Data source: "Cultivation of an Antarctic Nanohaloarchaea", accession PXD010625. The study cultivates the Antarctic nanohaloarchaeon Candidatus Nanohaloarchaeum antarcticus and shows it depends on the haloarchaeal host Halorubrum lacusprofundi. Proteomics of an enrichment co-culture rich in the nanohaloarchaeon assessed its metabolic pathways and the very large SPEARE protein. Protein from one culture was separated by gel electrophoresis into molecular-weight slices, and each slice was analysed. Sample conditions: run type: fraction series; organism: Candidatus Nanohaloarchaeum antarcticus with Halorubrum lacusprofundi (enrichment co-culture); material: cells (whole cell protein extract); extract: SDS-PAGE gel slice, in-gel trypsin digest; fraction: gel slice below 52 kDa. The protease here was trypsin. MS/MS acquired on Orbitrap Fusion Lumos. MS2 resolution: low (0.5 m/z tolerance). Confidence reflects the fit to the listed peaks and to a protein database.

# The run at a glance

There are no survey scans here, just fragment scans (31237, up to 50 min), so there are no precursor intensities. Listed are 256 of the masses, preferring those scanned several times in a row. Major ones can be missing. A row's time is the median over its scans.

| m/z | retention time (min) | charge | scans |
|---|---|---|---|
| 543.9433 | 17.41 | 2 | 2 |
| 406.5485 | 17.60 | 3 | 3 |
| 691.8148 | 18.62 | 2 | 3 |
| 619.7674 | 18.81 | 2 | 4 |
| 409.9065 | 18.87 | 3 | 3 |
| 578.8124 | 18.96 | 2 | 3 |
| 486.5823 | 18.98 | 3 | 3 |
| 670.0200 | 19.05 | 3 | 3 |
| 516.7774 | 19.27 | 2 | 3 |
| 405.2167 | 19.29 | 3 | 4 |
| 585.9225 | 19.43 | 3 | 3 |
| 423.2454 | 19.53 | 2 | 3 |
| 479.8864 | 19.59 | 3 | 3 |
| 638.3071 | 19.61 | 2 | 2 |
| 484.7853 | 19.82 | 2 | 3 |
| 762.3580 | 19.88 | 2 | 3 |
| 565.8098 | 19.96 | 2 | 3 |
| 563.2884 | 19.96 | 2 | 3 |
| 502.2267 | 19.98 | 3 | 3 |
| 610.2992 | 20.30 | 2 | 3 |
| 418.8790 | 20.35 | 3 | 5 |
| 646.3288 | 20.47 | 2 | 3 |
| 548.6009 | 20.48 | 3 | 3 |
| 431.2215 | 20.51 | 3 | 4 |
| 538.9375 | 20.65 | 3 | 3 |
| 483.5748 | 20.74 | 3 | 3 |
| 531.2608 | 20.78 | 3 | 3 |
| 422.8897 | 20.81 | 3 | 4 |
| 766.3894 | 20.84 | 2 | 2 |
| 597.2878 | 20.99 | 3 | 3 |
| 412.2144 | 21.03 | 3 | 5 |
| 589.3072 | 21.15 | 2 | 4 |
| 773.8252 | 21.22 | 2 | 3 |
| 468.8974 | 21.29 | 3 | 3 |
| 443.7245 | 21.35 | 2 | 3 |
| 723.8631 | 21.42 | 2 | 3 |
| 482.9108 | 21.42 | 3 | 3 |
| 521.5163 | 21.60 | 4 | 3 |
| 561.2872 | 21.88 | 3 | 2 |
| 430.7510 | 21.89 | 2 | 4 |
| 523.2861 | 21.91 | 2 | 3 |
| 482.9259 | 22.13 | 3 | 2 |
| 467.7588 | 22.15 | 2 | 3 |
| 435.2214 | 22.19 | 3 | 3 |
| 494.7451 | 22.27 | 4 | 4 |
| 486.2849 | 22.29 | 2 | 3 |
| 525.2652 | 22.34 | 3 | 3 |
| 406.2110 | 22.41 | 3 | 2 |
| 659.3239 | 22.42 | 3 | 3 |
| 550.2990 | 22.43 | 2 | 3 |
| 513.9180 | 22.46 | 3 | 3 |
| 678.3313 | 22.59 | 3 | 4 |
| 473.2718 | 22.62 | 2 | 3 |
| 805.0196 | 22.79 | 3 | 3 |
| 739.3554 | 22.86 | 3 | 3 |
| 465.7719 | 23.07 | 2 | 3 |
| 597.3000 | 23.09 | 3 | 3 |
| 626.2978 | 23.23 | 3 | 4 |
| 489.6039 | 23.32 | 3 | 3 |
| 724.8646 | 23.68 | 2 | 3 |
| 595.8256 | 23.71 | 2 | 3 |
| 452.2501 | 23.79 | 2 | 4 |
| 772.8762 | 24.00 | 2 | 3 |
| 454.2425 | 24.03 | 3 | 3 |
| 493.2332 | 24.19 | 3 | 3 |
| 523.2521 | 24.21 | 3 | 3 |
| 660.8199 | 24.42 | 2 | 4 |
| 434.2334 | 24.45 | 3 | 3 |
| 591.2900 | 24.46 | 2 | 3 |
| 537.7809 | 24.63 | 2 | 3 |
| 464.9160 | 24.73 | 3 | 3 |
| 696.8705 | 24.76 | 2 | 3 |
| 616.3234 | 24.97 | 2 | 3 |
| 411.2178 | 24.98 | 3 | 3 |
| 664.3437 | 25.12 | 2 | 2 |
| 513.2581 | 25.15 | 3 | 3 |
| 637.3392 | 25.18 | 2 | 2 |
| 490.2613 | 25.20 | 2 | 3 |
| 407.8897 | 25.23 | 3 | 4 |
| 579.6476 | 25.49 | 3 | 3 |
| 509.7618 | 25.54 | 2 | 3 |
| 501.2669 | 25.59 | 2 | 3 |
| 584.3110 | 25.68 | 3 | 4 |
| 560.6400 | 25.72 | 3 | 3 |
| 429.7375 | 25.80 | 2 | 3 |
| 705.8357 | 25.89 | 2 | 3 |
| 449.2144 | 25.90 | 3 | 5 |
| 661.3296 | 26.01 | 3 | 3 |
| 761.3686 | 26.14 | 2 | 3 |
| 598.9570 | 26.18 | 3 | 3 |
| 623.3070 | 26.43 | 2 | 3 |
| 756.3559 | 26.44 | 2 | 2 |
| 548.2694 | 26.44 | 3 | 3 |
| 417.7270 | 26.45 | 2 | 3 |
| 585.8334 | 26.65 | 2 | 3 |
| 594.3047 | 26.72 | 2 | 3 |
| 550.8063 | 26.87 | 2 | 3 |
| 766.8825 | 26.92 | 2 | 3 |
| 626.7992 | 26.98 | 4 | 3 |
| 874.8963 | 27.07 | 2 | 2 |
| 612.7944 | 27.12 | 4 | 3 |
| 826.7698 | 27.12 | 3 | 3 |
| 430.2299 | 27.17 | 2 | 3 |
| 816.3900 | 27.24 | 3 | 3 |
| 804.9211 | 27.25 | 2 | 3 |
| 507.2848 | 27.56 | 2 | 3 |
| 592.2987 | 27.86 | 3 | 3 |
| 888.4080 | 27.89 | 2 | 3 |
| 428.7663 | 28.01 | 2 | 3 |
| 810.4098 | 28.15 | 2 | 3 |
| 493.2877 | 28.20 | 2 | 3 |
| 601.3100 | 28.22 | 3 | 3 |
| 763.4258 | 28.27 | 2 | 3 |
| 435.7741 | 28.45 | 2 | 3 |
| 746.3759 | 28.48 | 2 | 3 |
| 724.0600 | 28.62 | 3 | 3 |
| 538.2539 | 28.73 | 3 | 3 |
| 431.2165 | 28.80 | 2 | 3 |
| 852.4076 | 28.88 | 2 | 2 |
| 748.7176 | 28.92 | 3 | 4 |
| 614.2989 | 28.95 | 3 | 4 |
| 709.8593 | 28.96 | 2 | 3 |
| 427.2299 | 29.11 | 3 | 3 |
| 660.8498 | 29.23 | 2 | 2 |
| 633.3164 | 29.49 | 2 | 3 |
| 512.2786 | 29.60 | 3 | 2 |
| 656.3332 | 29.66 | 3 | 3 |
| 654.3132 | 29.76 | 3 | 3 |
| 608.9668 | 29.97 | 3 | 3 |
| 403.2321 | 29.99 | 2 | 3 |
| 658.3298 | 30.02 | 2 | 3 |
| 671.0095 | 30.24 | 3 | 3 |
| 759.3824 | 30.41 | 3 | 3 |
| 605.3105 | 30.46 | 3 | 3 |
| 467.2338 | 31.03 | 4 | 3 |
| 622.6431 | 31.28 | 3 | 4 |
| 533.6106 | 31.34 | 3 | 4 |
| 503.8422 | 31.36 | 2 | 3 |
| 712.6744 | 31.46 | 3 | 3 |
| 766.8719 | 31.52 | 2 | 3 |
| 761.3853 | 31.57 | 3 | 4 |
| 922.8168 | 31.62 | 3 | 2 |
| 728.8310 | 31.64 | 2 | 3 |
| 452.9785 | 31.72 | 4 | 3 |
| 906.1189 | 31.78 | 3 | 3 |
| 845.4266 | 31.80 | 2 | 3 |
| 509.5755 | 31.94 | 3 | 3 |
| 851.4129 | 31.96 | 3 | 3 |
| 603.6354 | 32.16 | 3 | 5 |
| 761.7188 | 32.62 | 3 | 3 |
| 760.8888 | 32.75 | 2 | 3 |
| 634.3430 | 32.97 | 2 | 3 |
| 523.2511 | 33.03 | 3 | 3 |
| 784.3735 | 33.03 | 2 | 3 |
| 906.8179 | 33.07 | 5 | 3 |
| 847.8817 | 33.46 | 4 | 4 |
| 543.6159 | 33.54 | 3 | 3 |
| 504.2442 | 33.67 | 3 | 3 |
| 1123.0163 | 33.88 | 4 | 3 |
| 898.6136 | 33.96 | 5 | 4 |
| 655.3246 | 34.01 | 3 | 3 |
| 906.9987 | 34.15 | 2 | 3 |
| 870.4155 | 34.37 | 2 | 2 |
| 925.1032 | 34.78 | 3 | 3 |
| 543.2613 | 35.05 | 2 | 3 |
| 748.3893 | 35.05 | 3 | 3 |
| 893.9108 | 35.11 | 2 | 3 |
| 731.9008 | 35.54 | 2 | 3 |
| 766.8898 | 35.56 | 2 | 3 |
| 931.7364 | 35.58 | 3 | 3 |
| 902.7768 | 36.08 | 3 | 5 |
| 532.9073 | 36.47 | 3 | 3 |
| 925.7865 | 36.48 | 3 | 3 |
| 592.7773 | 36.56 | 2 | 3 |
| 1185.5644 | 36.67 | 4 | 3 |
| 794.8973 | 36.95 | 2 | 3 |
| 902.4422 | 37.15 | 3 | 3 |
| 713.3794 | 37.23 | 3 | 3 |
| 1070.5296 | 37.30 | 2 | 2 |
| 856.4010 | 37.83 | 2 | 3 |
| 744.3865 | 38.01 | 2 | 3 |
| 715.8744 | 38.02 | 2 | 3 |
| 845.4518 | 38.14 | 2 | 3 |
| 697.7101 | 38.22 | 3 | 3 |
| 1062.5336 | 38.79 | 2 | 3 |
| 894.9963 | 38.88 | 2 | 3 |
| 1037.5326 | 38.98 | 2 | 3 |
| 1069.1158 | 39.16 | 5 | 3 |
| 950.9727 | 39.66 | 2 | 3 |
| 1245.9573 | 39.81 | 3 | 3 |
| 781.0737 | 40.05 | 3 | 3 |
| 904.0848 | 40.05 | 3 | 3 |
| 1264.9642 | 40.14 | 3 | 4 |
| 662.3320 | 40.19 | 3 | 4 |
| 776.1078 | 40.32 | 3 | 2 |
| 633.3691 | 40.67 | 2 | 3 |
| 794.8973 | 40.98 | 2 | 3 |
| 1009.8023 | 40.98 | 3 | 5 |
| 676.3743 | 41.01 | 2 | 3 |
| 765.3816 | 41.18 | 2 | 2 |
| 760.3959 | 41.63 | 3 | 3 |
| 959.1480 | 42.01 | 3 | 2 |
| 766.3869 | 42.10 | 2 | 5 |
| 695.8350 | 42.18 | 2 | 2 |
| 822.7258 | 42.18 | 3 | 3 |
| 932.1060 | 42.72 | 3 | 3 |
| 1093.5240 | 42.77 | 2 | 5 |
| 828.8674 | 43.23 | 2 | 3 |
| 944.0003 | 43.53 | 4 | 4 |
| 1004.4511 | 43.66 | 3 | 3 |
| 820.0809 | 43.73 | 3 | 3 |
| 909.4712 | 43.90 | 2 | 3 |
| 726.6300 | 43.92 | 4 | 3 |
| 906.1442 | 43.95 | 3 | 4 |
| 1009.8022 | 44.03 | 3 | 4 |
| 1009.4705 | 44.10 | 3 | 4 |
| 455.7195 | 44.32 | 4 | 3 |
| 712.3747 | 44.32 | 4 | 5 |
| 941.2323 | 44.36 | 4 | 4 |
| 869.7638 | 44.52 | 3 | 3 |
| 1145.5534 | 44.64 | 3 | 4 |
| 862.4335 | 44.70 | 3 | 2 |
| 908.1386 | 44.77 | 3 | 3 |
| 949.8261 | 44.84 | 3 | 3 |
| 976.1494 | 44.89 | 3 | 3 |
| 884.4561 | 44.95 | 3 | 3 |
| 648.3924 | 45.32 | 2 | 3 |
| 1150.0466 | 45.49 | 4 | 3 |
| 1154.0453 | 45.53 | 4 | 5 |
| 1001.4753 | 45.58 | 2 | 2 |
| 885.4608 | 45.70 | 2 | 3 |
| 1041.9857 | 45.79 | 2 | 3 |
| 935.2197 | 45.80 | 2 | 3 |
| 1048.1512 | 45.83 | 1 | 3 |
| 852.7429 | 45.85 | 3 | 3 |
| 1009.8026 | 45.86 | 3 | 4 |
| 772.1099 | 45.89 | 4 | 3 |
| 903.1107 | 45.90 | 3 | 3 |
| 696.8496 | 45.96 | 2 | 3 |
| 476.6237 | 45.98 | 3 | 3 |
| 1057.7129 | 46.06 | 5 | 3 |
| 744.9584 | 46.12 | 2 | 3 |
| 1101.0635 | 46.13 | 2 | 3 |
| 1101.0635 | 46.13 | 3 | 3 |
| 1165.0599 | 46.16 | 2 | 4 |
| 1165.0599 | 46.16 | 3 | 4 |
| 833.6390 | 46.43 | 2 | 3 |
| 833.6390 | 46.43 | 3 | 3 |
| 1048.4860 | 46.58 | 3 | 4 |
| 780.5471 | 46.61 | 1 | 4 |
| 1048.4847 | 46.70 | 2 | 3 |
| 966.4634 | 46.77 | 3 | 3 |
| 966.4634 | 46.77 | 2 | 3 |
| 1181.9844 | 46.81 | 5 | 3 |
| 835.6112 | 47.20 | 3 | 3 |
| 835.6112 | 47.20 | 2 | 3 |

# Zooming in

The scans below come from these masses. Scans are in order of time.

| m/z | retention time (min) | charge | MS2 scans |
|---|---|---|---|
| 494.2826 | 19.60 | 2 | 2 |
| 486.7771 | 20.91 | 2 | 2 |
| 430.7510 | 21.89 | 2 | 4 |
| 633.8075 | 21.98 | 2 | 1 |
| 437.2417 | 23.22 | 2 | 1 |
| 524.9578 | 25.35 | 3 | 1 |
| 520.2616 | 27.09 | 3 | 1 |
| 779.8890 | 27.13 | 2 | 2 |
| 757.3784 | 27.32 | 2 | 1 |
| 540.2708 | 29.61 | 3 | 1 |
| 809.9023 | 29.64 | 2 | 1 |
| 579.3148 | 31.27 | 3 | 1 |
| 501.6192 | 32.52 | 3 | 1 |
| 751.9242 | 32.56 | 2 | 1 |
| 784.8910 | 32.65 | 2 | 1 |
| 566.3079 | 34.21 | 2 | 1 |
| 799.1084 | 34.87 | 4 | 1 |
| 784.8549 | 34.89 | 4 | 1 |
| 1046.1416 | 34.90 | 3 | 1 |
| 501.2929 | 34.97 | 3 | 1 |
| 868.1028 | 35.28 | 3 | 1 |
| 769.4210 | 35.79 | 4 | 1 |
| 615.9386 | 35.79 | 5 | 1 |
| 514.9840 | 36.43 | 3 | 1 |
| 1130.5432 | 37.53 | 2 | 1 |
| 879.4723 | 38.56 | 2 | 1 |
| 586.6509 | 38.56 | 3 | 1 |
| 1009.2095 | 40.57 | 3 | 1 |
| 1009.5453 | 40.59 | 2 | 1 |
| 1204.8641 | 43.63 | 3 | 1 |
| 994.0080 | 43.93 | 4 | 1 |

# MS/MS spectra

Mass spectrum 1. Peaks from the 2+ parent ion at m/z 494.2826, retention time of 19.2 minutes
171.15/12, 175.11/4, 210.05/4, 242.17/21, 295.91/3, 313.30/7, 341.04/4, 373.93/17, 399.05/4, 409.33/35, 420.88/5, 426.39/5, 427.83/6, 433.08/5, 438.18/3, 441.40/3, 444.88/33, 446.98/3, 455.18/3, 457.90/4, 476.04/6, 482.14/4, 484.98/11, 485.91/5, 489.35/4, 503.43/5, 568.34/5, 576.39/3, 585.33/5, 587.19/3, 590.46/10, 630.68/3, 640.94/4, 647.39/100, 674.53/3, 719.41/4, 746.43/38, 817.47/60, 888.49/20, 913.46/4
Sequence: VAAVGSEAKR (0.99)
Explained peaks: b2 171.15, y1 175.11, b3 242.17, a4 313.30, y7++ 373.93, y8++ 409.33, y9++ 444.88, prec-H2O++ 484.98, y4 503.43, y5 590.46, y6 647.39, y7 746.43, y8 817.47, y9 888.49

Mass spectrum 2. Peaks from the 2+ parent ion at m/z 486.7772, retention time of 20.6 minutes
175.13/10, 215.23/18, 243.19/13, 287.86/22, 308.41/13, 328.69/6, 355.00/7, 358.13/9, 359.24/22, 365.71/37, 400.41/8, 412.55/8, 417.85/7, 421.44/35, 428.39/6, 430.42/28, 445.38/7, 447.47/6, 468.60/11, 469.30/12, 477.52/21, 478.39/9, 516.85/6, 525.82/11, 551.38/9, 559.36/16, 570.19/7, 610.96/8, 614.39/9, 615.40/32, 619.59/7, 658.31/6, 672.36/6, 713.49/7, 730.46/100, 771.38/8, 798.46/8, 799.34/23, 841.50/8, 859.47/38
Sequence: LEDKQALR (0.95)
Explained peaks: y1 175.13, a2 215.23, b2 243.19, y5++ 308.41, b3 358.13, y3 359.24, y6++ 365.71, y7-H2O++ 421.44, y7++ 430.42, b4-NH3 or y4-H2O 469.30, b5 614.39, y5 615.40, y6-NH3 713.49, y6 730.46, b7 798.46, y7-H2O 841.50, y7 859.47

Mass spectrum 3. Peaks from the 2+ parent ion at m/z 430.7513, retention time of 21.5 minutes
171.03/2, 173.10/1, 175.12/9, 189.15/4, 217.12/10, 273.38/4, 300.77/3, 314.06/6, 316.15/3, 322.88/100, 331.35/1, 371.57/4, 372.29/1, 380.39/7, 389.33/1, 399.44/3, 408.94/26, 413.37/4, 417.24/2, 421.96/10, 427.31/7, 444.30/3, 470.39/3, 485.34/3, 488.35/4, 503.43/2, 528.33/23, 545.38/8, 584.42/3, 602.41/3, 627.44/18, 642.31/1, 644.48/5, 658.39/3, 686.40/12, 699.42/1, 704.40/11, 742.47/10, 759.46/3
Sequence: TDVTLRR (0.95)
Explained peaks: y1 175.12, a2 189.15, b2 217.12, y4++ 273.38, b3 316.15, y5++ 322.88, y6++ 380.39, b4 417.24, prec-H2O++ 421.96, y3-NH3 427.31, y3 444.30, y4-NH3 528.33, y4 545.38, y5-NH3 627.44, y5 644.48, a6 658.39, b6 686.40, y6-NH3 742.47, y6 759.46

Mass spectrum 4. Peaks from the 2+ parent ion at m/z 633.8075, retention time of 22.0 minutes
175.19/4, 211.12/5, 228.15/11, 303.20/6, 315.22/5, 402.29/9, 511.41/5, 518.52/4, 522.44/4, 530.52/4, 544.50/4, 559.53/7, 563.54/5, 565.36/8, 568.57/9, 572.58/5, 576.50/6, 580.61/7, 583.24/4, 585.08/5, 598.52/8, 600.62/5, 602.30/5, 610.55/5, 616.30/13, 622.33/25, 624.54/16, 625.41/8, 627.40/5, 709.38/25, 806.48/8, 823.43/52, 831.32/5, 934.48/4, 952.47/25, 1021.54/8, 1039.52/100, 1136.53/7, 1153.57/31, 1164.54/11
Sequence: INSENSGYVQR (0.99)
Explained peaks: y1 175.19, b2-NH3 211.12, b2 228.15, y2 303.20, b3 315.22, y3 402.29, y4 565.36, y10-H2O++ 568.57, y5 622.33, prec-H2O++ 624.54, b6-H2O 627.40, y6 709.38, y7-NH3 806.48, y7 823.43, y8-H2O 934.48, y8 952.47, y9-H2O 1021.54, y9 1039.52, y10-NH3 1136.53, y10 1153.57

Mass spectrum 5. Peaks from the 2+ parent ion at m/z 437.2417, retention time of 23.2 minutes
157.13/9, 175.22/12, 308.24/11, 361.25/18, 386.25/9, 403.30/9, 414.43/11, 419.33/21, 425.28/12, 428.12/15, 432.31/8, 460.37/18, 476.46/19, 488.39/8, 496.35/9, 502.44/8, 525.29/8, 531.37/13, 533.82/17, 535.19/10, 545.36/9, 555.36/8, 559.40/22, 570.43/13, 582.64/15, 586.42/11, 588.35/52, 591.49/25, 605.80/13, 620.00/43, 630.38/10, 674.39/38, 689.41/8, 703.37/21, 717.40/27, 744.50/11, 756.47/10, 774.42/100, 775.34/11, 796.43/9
Sequence: VGEGAVSVR (0.98)
Explained peaks: b2 157.13, y1 175.22, y3 361.25, a5 386.25, y4 460.37, y5 531.37, y6 588.35, y7 717.40, y8-H2O 756.47, y8 774.42, y8 isotope 775.34

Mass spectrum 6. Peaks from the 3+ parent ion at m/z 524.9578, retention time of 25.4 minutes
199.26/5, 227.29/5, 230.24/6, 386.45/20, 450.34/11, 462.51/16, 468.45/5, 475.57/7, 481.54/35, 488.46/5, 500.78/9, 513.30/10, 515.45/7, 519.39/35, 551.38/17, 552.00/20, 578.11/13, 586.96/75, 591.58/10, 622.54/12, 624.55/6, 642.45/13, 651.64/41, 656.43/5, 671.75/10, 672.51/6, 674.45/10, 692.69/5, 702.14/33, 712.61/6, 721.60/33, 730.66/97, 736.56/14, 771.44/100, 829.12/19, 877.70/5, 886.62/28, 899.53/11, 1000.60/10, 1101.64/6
Sequence: LGTEATTKPGETVLR (0.99)
Explained peaks: y7++ 386.45, y8++ or b9++ 450.34, y13+++ 468.45, y4 488.46, y9++ 500.78, prec-H2O+++ 519.39, y10++ 551.38, y11-H2O++ 578.11, y11++ 586.96, y12-H2O++ 642.45, y12++ 651.64, y6 674.45, y13++ 702.14, y14-H2O++ 721.60, y14++ 730.66, y7 771.44, y8 or b9 899.53, y9 1000.60, y10 1101.64

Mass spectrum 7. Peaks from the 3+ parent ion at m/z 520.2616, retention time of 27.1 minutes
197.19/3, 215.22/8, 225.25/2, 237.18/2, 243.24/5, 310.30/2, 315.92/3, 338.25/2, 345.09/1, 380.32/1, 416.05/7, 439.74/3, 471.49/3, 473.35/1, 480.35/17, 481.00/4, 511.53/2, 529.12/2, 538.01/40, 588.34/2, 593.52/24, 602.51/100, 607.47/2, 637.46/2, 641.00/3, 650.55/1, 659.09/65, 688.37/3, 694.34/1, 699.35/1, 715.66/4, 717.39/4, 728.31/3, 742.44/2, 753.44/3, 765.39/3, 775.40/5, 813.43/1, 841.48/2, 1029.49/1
Sequence: ELIEDEAEERGIR (0.99)
Explained peaks: a2 215.22, b2 243.24, y5++ 315.92, y7++ 416.05, y11+++ 439.74, y8++ 480.35, y9++ 538.01, y10-H2O++ 593.52, y10++ 602.51, y11++ 659.09, y12++ 715.66

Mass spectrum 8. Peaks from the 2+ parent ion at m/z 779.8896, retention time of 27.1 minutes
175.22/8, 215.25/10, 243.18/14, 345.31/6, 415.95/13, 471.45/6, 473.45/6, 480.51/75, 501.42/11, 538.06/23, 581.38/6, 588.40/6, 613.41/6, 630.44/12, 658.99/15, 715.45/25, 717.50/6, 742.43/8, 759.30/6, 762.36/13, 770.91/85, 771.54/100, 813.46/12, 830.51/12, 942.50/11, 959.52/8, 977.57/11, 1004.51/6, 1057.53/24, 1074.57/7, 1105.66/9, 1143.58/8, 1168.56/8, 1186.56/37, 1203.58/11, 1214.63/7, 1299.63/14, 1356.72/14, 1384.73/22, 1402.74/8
Same neutral mass as scan 7, at another charge and at about the same time. Shared peaks include that scan's b2, y7++, y8++, y9++, y11++ and y12++.
Sequence: ELIEDEAEERGIR (0.99)
Explained peaks: y1 175.22, a2 215.25, b2 243.18, y3 345.31, y7++ 415.95, y8-H2O++ 471.45, y8++ 480.51, y4 501.42, y9++ 538.06, y5-NH3 613.41, y5 630.44, y11++ 658.99, y12++ 715.45, y6-NH3 742.43, prec-H2O++ 770.91, y7-NH3 813.46, y7 830.51, y8-NH3 942.50, y8 959.52, y9-NH3 1057.53, y9 1074.57, y10-NH3 or a10 1186.56, y10 1203.58, b10 1214.63, y11-NH3 1299.63, a12 1356.72, b12 1384.73

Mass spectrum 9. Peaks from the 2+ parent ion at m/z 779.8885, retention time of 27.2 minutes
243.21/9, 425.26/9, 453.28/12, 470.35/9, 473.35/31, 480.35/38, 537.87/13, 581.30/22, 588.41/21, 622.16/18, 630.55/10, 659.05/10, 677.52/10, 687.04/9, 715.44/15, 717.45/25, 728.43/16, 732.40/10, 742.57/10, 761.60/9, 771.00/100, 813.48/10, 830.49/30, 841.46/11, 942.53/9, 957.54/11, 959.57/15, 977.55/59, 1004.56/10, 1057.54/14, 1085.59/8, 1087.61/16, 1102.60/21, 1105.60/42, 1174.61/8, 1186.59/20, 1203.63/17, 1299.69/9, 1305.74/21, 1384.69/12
The same neutral mass as scan 7, in a different charge state and at about the same time. The peaks in common include that scan's b2, y8++, y9++, y11++ and y12++.
Sequence: ELIEDEAEERGIR (0.99)
Explained peaks: b2 243.21, y8++ 480.35, y9++ 537.87, y5 630.55, y11++ 659.05, y12++ 715.44, prec-H2O++ 771.00, y7-NH3 813.48, y7 830.49, y8-NH3 942.53, y8 959.57, y9-NH3 1057.54, y10-NH3 or a10 1186.59, y10 1203.63, y11-NH3 1299.69, b12 1384.69

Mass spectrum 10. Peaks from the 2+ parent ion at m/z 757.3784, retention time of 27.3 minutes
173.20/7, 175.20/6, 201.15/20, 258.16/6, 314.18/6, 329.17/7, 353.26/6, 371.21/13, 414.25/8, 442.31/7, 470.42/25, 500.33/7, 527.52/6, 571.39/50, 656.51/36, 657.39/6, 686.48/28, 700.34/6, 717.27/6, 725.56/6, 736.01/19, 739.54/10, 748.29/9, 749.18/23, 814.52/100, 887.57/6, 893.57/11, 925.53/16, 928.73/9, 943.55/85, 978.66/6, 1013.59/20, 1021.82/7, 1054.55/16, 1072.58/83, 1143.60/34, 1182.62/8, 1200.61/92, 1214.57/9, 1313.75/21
Sequence: AELGAEEGADTPVVR (0.99)
Explained peaks: a2 173.20, y1 175.20, b2 201.15, b3 314.18, b4-H2O 353.26, b4 371.21, a5 414.25, b5 442.31, y4 470.42, y5 571.39, y6 686.48, b7 700.34, prec-H2O++ 748.29, y8 814.52, y9-H2O or b10-H2O 925.53, y9 943.55, y10-H2O 1054.55, y10 1072.58, y11 1143.60, y12-H2O 1182.62, y12 1200.61, y13 1313.75

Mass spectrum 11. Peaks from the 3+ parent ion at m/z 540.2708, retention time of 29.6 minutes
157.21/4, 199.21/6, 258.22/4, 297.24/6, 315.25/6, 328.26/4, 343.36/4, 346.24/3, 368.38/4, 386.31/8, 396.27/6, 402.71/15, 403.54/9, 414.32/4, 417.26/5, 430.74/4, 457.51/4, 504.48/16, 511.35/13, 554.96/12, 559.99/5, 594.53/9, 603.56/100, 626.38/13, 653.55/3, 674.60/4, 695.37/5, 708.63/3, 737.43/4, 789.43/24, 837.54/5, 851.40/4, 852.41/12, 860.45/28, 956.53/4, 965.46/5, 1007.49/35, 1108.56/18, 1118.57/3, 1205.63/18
Sequence: GVTGVPTFAYDGHAAR (0.99)
Explained peaks: b3 258.22, b4-H2O 297.24, b4 315.25, b5-H2O 396.27, y11+++ 402.71, b5 414.32, y8++ 430.74, y9++ 504.48, y5 or b6 511.35, y10++ or b11++ 554.96, y11-H2O++ or b7-H2O 594.53, y11++ 603.56, y6 626.38, y7 789.43, y8 860.45, y9 1007.49, y10 or b11 1108.56, y11 1205.63

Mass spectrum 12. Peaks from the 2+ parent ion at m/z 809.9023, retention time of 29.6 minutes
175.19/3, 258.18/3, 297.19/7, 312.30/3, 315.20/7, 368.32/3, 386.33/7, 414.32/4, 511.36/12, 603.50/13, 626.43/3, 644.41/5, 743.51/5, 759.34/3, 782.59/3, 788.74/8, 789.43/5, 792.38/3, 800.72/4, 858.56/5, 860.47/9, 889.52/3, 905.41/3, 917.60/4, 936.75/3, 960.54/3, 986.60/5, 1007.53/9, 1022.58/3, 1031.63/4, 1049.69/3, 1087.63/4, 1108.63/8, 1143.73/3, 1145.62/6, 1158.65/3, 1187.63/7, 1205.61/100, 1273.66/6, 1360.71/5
Same neutral mass as scan 11, in a different charge state and at about the same time. The peaks in common include scan 11's b4, b5, y6, y7, y8, y9, y11 and y11++.
Sequence: GVTGVPTFAYDGHAAR (0.99)
Explained peaks: y1 175.19, b3 258.18, b4-H2O 297.19, b4 315.20, a5 386.33, b5 414.32, y5 or b6 511.36, y11++ 603.50, y6 626.43, b8 759.34, y7 789.43, y8 860.47, y9 1007.53, y11-H2O 1187.63, y11 1205.61

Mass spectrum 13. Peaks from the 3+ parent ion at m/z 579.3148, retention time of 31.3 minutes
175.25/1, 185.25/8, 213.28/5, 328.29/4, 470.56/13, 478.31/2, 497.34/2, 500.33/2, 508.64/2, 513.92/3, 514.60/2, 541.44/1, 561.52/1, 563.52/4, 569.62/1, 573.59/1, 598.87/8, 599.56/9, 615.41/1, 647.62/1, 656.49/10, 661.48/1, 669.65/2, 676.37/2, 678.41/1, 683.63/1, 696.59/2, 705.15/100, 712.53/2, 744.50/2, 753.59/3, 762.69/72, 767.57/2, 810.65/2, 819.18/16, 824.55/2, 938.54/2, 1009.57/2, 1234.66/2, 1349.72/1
Sequence: VLDPDAVAGLREVPER (0.99)
Explained peaks: a2 185.25, b2 213.28, b3 328.29, y13+++ 470.56, y9++ 513.92, y10++ 563.52, y11++ 598.87, y12++ 656.49, y13++ 705.15, y14-H2O++ 753.59, y14++ 762.69, y15++ 819.18, y9-NH3 1009.57

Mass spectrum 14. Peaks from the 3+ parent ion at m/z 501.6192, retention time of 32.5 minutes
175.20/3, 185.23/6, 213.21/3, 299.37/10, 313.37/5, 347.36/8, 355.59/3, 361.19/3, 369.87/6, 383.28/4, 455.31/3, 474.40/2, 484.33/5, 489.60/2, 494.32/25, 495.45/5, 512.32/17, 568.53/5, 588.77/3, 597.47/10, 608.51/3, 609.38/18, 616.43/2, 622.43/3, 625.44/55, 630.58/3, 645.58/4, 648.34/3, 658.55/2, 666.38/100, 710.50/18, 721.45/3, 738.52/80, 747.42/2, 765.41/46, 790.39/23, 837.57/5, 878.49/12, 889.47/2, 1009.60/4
Sequence: ARVQGLLVGDFATR (0.99)
Explained peaks: y1 175.20, a3 299.37, b6++ 313.37, y3 347.36, b7++ 369.87, y7++ 383.28, b4 455.31, a5 484.33, y4 494.32, y4 isotope 495.45, b5 512.32, y11++ 588.77, a6 597.47, y5 609.38, b6 625.44, y6-H2O 648.34, y6 666.38, a7 710.50, b7-NH3 721.45, b7 738.52, y7-H2O 747.42, y7 765.41, b8 837.57, y8 878.49, b10 1009.60

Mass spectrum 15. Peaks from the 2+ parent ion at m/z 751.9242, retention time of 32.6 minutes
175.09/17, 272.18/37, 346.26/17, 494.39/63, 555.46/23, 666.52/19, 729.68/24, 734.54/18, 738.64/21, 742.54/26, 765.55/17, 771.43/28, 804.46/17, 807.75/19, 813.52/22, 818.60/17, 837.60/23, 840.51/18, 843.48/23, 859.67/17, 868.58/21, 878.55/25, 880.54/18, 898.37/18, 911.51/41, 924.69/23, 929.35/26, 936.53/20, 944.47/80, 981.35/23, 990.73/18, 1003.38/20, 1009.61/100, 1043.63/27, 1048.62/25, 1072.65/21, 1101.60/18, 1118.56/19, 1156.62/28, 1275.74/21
The same neutral mass as scan 14, in a different charge state and at about the same time. Shared peaks include scan 14's b7, b8, b10, y1, y4, y6, y7 and y8.
Sequence: ARVQGLLVGDFATR (0.99)
Explained peaks: y1 175.09, y4 494.39, y6 666.52, b7 738.64, y7 765.55, b8 837.60, y8 878.55, b10 1009.61, y10 1048.62, b11 1156.62, y12 1275.74

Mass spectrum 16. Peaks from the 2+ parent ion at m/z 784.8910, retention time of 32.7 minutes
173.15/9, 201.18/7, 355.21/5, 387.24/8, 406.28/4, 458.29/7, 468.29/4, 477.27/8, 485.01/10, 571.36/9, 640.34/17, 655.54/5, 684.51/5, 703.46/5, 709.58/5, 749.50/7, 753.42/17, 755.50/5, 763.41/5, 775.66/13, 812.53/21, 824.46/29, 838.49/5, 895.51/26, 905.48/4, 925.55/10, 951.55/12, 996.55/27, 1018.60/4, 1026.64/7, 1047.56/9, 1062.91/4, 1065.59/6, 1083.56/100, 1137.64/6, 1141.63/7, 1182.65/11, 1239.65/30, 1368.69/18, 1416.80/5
Sequence: SIEGVSTAALYAAC(cam)R (0.99)
Explained peaks: a2 173.15, b2 201.18, b4 387.24, y3 406.28, a5 458.29, b5-H2O 468.29, y4 477.27, y5 640.34, y6 753.42, prec-H2O++ 775.66, y7 824.46, y8 895.51, y9 996.55, y10-H2O 1065.59, y10 1083.56, y11 1182.65, y12 1239.65, y13 1368.69

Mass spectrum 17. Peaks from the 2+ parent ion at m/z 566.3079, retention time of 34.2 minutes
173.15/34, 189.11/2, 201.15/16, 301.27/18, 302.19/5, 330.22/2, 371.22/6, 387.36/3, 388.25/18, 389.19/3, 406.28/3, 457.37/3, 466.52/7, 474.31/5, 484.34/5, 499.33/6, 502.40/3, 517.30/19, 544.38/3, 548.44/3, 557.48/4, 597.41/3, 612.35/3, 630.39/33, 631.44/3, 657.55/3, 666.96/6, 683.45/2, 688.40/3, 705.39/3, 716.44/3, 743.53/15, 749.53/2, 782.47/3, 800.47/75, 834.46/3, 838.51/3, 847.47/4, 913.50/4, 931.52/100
Sequence: SIMGLIESPGK (0.99)
Explained peaks: a2 173.15, b2 201.15, y3 301.27, y4 388.25, b4 389.19, a5 474.31, b5-H2O 484.34, y5-H2O 499.33, b5 502.40, y5 517.30, prec-H2O++ 557.48, b6-H2O 597.41, y6-H2O 612.35, y6 630.39, y6 isotope 631.44, a7 716.44, y7 743.53, y8-H2O 782.47, y8 800.47, y9-H2O 913.50, y9 931.52

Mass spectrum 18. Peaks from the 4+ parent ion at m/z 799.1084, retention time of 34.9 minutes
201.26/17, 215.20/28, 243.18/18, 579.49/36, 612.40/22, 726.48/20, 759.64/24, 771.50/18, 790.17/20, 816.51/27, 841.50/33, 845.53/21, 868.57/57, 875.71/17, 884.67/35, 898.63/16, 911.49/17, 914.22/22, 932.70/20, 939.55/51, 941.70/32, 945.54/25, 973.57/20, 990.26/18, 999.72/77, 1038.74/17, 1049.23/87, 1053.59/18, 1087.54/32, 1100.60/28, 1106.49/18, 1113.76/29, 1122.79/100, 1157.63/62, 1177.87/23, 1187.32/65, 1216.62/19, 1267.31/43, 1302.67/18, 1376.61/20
Sequence: ELAEFAC(cam)EFVDDGRGPAGDPDEGFTVAH(cam)K (0.65)
Explained peaks: a2 215.20, b2 243.18, y10++ 579.49, y5 612.40, y6 759.64, y7 816.51, y17-H2O++ 875.71, y17++ 884.67, y18++ 941.70, y8 945.54, y19++ 999.72, y20++ 1049.23, y21-H2O++ 1113.76, y21++ 1122.79, y10 1157.63, y22++ 1187.32, y23++ 1267.31, y24++ 1302.67

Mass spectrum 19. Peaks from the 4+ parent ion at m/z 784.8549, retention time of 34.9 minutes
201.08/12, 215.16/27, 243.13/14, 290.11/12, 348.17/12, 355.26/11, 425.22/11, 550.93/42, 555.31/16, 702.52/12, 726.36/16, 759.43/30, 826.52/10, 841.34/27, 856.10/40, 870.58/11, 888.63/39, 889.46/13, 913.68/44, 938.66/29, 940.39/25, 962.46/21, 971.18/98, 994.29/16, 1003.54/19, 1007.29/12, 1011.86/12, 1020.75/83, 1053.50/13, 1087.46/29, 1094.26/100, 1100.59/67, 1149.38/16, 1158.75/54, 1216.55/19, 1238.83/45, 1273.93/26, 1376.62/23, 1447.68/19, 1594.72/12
Sequence: ELAEFAC(cam)EFVDDGRGPAGDPDEGFTVAHK (0.99)
Explained peaks: a2 215.16, b2 243.13, y3 355.26, b4-H2O 425.22, y10++ 550.93, y5 555.31, y6 702.52, y7 759.43, y23+++ 826.52, y17++ 856.10, y8-H2O 870.58, y8 888.63, y8 isotope 889.46, y18++ 913.68, y19++ 971.18, y9 1003.54, y20-H2O++ or y20-NH3++ 1011.86, y20++ 1020.75, y21++ 1094.26, y10 1100.59, y22++ 1158.75, y23++ 1238.83, y24++ 1273.93, y27++ 1447.68

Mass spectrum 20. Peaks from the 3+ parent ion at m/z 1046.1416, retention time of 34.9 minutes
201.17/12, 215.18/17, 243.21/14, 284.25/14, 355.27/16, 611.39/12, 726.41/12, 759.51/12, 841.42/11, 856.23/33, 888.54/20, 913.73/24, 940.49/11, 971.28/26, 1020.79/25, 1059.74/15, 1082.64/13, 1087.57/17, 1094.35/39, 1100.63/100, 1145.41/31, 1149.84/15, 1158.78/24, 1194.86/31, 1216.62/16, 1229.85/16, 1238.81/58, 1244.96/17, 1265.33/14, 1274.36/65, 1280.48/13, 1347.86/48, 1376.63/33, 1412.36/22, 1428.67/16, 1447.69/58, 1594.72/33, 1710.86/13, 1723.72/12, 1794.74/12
The same neutral mass as scan 19, at another charge and at about the same time. Shared peaks include scan 19's y18++, y19++, y20++, y21++, y22++, y23++, y24++ and y27++.
Sequence: ELAEFAC(cam)EFVDDGRGPAGDPDEGFTVAHK (0.99)
Explained peaks: a2 215.18, b2 243.21, y2 284.25, y3 355.27, y7 759.51, y17++ 856.23, y8 888.54, y18++ 913.73, y19++ 971.28, y20++ 1020.79, y10-H2O 1082.64, y21++ 1094.35, y10 1100.63, y22-H2O++ 1149.84, y22++ 1158.78, y23-H2O++ 1229.85, y23++ 1238.81, y24-H2O++ 1265.33, y24++ 1274.36, y25++ 1347.86, y26++ 1412.36, y27++ 1447.69, y17 1710.86

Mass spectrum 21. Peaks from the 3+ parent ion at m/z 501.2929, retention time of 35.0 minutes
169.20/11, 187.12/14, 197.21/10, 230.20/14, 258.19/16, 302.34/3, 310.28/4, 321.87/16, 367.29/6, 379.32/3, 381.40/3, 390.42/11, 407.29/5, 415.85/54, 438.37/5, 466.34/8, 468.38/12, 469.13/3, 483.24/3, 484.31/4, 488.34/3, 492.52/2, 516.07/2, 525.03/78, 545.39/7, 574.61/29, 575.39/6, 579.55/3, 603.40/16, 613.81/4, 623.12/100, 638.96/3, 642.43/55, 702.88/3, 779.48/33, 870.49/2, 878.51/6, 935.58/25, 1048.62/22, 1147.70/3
Sequence: AWPVLGVHPGLISR (0.99)
Explained peaks: a2 230.20, b2 258.19, y6++ 321.87, y7-H2O++ 381.40, y7++ 390.42, y12+++ 415.85, y9++ 468.38, y4 488.34, y10++ 525.03, y5 545.39, y11++ 574.61, y12++ 623.12, y6 642.43, y7 779.48, y8 878.51, y9 935.58, y10 1048.62, y11 1147.70

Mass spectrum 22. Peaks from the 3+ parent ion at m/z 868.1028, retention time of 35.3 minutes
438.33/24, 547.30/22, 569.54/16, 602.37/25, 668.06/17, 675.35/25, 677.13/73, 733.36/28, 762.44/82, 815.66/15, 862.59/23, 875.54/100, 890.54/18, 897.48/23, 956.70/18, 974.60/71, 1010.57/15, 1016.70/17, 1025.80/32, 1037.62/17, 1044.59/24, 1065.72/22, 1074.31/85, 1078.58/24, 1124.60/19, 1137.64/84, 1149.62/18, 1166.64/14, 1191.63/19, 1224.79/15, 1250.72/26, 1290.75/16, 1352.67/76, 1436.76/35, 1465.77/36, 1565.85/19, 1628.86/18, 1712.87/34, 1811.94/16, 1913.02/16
Sequence: PGSITPHTVFEGEIYVLSKEEGGR (0.90)
Explained peaks: b5-H2O or y8++ 438.33, y5 547.30, y10++ 569.54, b13-H2O++ 668.06, y6 675.35, b13++ 677.13, b14++ 733.36, y7 762.44, y8 875.54, b9 890.54, y16-H2O++ 897.48, y9 974.60, y18-H2O++ 1016.70, y18++ 1025.80, b10 1037.62, y19++ 1074.31, y20++ 1124.60, y10 1137.64, b11 1166.64, y22++ 1224.79, y11 1250.72, b13 1352.67, y13 1436.76, b14 1465.77, y14 1565.85, b15 1628.86, y15 1712.87, y16 1811.94, y17 1913.02

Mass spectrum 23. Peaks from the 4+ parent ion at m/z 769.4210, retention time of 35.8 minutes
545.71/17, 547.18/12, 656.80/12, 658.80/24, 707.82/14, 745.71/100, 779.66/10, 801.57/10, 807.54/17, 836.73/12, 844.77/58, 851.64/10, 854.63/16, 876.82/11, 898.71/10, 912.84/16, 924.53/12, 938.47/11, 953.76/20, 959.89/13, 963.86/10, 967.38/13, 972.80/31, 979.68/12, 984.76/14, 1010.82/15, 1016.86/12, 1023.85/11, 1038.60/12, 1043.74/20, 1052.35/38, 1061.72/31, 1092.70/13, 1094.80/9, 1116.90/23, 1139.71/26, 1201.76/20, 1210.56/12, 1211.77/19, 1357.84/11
Sequence: GKILDEPTVGEIAEKHGVSAAQVSLAWLR (0.99)
Explained peaks: y4 545.71, y5 658.80, y6 745.71, y23+++ 807.54, b8-H2O 836.73, y7 844.77, b8 854.63, y16++ 876.82, b9 953.76, y18-H2O++ 959.89, y8 972.80, b10 1010.82, b20++ 1016.86, y9 1043.74, b21++ 1052.35, y20++ 1061.72, b11 1139.71, y11 1201.76, y23++ 1210.56, y13 1357.84

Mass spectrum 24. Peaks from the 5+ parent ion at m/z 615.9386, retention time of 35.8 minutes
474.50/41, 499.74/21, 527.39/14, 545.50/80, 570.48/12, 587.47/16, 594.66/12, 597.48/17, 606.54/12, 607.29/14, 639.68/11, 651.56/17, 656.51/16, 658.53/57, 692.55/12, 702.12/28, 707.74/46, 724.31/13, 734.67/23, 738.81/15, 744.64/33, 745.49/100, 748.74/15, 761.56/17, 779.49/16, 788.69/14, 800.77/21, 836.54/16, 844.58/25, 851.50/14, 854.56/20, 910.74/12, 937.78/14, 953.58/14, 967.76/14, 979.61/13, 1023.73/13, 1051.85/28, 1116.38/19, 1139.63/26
Sequence: GKILDEPTVGEIAEKHGVSAAQVSLAWLR isolated at M+1 (0.90)
Explained peaks: y3 474.50, b5 527.39, y4 545.50, b11++ 570.48, b6 656.51, y5 658.53, b22+++ 744.64, y6 745.49, b8-H2O 836.54, y7 844.58, b8 854.56, b18++ 937.78, b9 953.58, b22++ 1116.38, b11 1139.63

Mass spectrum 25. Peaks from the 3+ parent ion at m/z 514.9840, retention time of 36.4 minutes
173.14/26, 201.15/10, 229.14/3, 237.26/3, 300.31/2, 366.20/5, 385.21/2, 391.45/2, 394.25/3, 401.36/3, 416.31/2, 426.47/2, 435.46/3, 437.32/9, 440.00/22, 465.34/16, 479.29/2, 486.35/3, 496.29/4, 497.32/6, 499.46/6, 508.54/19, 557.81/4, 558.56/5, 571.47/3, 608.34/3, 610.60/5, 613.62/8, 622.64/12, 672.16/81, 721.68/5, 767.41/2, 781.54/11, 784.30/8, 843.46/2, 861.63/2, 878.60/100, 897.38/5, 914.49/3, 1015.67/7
Sequence: TVVEVHPPLAVLLR (0.99)
Explained peaks: a2 173.14, b2 201.15, b3 300.31, y7++ 391.45, y3 401.36, y8++ 440.00, y9++ 508.54, y10++ 557.81, y5 571.47, y11++ 622.64, y12++ 672.16, y13++ 721.68, y7 781.54, y8-NH3 861.63, y8 878.60, y9 1015.67

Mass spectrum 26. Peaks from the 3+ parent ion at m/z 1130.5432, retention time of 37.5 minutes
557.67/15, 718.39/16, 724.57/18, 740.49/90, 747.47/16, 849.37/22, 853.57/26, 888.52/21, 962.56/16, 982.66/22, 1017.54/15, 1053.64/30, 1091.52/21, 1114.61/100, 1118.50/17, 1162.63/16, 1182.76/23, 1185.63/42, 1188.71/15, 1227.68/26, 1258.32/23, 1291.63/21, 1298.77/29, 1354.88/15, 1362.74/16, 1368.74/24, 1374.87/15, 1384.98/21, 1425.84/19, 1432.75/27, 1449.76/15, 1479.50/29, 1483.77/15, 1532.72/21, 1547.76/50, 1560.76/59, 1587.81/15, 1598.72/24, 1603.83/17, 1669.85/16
Sequence: ETHAPEALLEAEAAGDLADDGEEAEIPVVVGNR isolated at M+2 (0.90)
Explained peaks: b7-H2O 718.39, y7 740.49, b8 849.37, y8 853.57, b9 962.56, y9 982.66, y10 1053.64, b10 1091.52, b11 1162.63, y11 1182.76, b12 1291.63, y13 1368.74, y14 1483.77, y15 1598.72, y16 1669.85

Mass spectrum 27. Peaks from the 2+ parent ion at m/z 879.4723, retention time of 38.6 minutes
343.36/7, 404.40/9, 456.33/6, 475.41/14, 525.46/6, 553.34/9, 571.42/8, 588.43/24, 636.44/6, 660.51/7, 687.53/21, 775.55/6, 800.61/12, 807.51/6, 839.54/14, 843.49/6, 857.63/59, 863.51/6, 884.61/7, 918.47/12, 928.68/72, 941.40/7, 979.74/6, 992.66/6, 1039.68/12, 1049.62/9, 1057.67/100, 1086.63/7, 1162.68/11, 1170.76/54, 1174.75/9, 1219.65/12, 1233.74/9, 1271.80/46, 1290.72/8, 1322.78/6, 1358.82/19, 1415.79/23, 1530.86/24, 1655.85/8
Sequence: LNDGSTLEAGLVLAATGR (0.99)
Explained peaks: b3 343.36, y4 404.40, y5 475.41, b6-NH3 or y6-NH3 571.42, y6 or b6 588.43, y13++ 636.44, y7 687.53, y8 800.61, y9-H2O 839.54, y9 857.63, b9-NH3 884.61, y10 928.68, b10-NH3 941.40, y11-H2O 1039.68, y11 1057.67, y12 1170.76, y13 1271.80, y14 1358.82, y15 1415.79, y16 1530.86

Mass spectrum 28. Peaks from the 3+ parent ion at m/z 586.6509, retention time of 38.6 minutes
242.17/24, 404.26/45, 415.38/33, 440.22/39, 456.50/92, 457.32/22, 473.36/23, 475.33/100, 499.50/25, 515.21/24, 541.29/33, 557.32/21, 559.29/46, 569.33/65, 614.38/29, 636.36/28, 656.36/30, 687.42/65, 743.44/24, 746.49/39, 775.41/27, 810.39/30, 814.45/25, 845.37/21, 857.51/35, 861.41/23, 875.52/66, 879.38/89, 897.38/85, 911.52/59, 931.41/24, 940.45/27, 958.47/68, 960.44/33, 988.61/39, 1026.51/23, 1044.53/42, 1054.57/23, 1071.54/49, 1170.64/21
Same neutral mass as scan 27, in a different charge state and at about the same time. The peaks in common include scan 27's y4, y5, y7, y9 and y13++.
Sequence: LNDGSTLEAGLVLAATGR (0.90)
Explained peaks: y4 404.26, y5 475.33, y13++ 636.36, y7 687.42, y9 857.51, b10-H2O 940.45, b10 958.47, b11-NH3 1054.57, b11 1071.54, b12 or y12 1170.64

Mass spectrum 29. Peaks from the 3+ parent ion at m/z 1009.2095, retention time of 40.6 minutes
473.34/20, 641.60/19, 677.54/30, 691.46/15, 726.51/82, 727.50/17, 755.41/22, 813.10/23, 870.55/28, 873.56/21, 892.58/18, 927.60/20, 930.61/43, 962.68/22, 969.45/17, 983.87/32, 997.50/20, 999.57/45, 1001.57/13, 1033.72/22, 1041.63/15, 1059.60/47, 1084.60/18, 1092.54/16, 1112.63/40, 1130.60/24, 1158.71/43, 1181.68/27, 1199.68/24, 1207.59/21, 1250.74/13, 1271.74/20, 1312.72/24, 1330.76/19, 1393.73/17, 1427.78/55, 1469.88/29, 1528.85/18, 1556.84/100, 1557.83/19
Sequence: ARISVIDDEISLDEPTLVEGFPGVGLVGK (0.99)
Explained peaks: y5 473.34, y8 726.51, b7 755.41, b8 870.55, y9 873.56, y10 930.61, b18++ 983.87, b9 999.57, y11-H2O 1041.63, y11 1059.60, a10 1084.60, b10 1112.63, y12 1158.71, b11-H2O 1181.68, b11 1199.68, y13 1271.74, b12 1312.72, b13 1427.78, y15 1469.88, b14 1556.84, b14 isotope 1557.83

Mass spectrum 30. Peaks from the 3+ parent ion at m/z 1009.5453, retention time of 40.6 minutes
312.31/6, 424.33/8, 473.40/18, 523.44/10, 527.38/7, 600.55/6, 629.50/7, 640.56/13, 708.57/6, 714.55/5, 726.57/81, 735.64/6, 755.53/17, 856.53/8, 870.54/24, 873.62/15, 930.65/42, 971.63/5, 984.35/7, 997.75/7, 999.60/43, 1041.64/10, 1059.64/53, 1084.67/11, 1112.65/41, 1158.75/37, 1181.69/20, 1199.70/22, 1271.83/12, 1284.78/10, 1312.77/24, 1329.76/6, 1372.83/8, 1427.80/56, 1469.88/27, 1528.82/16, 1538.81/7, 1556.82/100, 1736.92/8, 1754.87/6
Sequence: ARISVIDDEISLDEPTLVEGFPGVGLVGK isolated at M+1 (0.99)
Explained peaks: y5 473.40, b5 527.38, b11++ 600.55, y7 629.50, b6 640.56, y8-H2O 708.57, b13++ 714.55, y8 726.57, y15++ 735.64, b7 755.53, y9-NH3 856.53, b8 870.54, y9 873.62, y10 930.65, a9 971.63, b18++ 984.35, b9 999.60, y11-H2O 1041.64, y11 1059.64, a10 1084.67, b10 1112.65, y12 1158.75, b11-H2O 1181.69, b11 1199.70, y13 1271.83, a12 1284.78, b12 1312.77, y14 1372.83, b13 1427.80, y15 1469.88, b14-H2O 1538.81, b14 1556.82, b16-H2O 1736.92, b16 1754.87

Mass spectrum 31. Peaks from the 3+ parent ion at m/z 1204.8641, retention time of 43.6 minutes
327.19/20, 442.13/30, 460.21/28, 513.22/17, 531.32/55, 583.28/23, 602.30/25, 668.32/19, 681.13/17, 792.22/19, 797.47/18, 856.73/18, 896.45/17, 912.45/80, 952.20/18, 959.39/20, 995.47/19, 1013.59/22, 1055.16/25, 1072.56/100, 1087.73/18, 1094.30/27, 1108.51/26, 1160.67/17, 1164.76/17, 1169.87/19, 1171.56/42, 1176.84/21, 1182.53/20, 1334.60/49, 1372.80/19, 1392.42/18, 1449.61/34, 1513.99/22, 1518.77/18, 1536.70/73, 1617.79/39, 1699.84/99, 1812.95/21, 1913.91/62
Sequence: (ac)-SNTDAADAPTPDATESITIYSDYVC(cam)PFC(cam)YLGR (0.90)
Explained peaks: b3-H2O 327.19, b4-H2O 442.13, b4 460.21, b5-H2O 513.22, b5 531.32, b6 602.30, y5 668.32, y6-H2O 797.47, y7 912.45, y8 1072.56, y9 1171.56, y10 1334.60, y11 1449.61, y12-H2O 1518.77, y12 1536.70, y13 or b17 1699.84, y14 1812.95, y15 or b19 1913.91

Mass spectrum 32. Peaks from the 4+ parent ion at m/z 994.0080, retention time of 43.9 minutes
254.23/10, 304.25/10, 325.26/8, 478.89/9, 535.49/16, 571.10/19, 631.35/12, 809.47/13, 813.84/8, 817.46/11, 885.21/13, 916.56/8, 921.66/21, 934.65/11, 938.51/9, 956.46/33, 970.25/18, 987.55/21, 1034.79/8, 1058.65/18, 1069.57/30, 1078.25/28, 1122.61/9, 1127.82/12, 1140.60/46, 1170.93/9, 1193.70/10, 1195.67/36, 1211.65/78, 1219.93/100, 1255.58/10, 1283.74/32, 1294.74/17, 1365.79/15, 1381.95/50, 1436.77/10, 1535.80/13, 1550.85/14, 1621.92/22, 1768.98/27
Sequence: EATHIQEFLAAPVGAPSVSEAVFANAAVHAAVADVLDER (0.99)
Explained peaks: y2 304.25, b8++ 478.89, b9++ 535.49, b10++ 571.10, y5 631.35, b7 809.47, y24+++ 813.84, y7 817.46, y17++ 885.21, y8 916.56, y28+++ 921.66, y18++ 934.65, b8-H2O 938.51, b8 956.46, y19++ 970.25, y9 987.55, y20++ 1034.79, y10 1058.65, b9 1069.57, y21++ 1078.25, b10-H2O 1122.61, y22++ 1127.82, b10 1140.60, y23++ 1170.93, b11-H2O 1193.70, y11 1195.67, b11 1211.65, y24++ 1219.93, y25++ 1255.58, y26++ 1283.74, y12 1294.74, y13 1365.79, y28++ 1381.95, y14 1436.77, b15 1535.80, y15 1550.85, y16 1621.92, y17 1768.98

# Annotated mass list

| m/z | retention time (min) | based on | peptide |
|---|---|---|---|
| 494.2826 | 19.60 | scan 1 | VAAVGSEAKR |
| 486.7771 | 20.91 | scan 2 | LEDKQALR |
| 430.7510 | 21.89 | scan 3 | TDVTLRR |
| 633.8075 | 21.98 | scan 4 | INSENSGYVQR |
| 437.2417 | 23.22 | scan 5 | VGEGAVSVR |
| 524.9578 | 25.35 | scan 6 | LGTEATTKPGETVLR |
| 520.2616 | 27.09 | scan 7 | ELIEDEAEERGIR |
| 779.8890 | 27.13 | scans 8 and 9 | ELIEDEAEERGIR |
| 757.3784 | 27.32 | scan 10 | AELGAEEGADTPVVR |
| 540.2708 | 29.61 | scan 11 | GVTGVPTFAYDGHAAR |
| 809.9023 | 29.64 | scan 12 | GVTGVPTFAYDGHAAR |
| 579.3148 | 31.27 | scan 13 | VLDPDAVAGLREVPER |
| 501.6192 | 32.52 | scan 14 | ARVQGLLVGDFATR |
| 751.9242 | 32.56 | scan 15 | ARVQGLLVGDFATR |
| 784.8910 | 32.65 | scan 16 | SIEGVSTAALYAAC(cam)R |
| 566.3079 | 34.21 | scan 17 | SIMGLIESPGK |
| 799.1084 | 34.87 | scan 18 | ELAEFAC(cam)EFVDDGRGPAGDPDEGFTVAH(cam)K (uncertain) |
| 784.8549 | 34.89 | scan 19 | ELAEFAC(cam)EFVDDGRGPAGDPDEGFTVAHK |
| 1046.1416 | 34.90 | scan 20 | ELAEFAC(cam)EFVDDGRGPAGDPDEGFTVAHK |
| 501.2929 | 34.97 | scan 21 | AWPVLGVHPGLISR |
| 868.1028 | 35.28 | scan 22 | PGSITPHTVFEGEIYVLSKEEGGR |
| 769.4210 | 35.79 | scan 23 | GKILDEPTVGEIAEKHGVSAAQVSLAWLR |
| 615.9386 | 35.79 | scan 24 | GKILDEPTVGEIAEKHGVSAAQVSLAWLR isolated at M+1 |
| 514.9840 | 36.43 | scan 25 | TVVEVHPPLAVLLR |
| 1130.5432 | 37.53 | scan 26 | ETHAPEALLEAEAAGDLADDGEEAEIPVVVGNR isolated at M+2 |
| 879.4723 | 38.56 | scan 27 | LNDGSTLEAGLVLAATGR |
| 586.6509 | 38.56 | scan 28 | LNDGSTLEAGLVLAATGR |
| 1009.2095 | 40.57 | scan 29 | ARISVIDDEISLDEPTLVEGFPGVGLVGK |
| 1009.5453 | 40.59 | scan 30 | ARISVIDDEISLDEPTLVEGFPGVGLVGK isolated at M+1 |
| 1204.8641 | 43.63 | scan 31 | (ac)-SNTDAADAPTPDATESITIYSDYVC(cam)PFC(cam)YLGR |
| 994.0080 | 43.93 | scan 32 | EATHIQEFLAAPVGAPSVSEAVFANAAVHAAVADVLDER |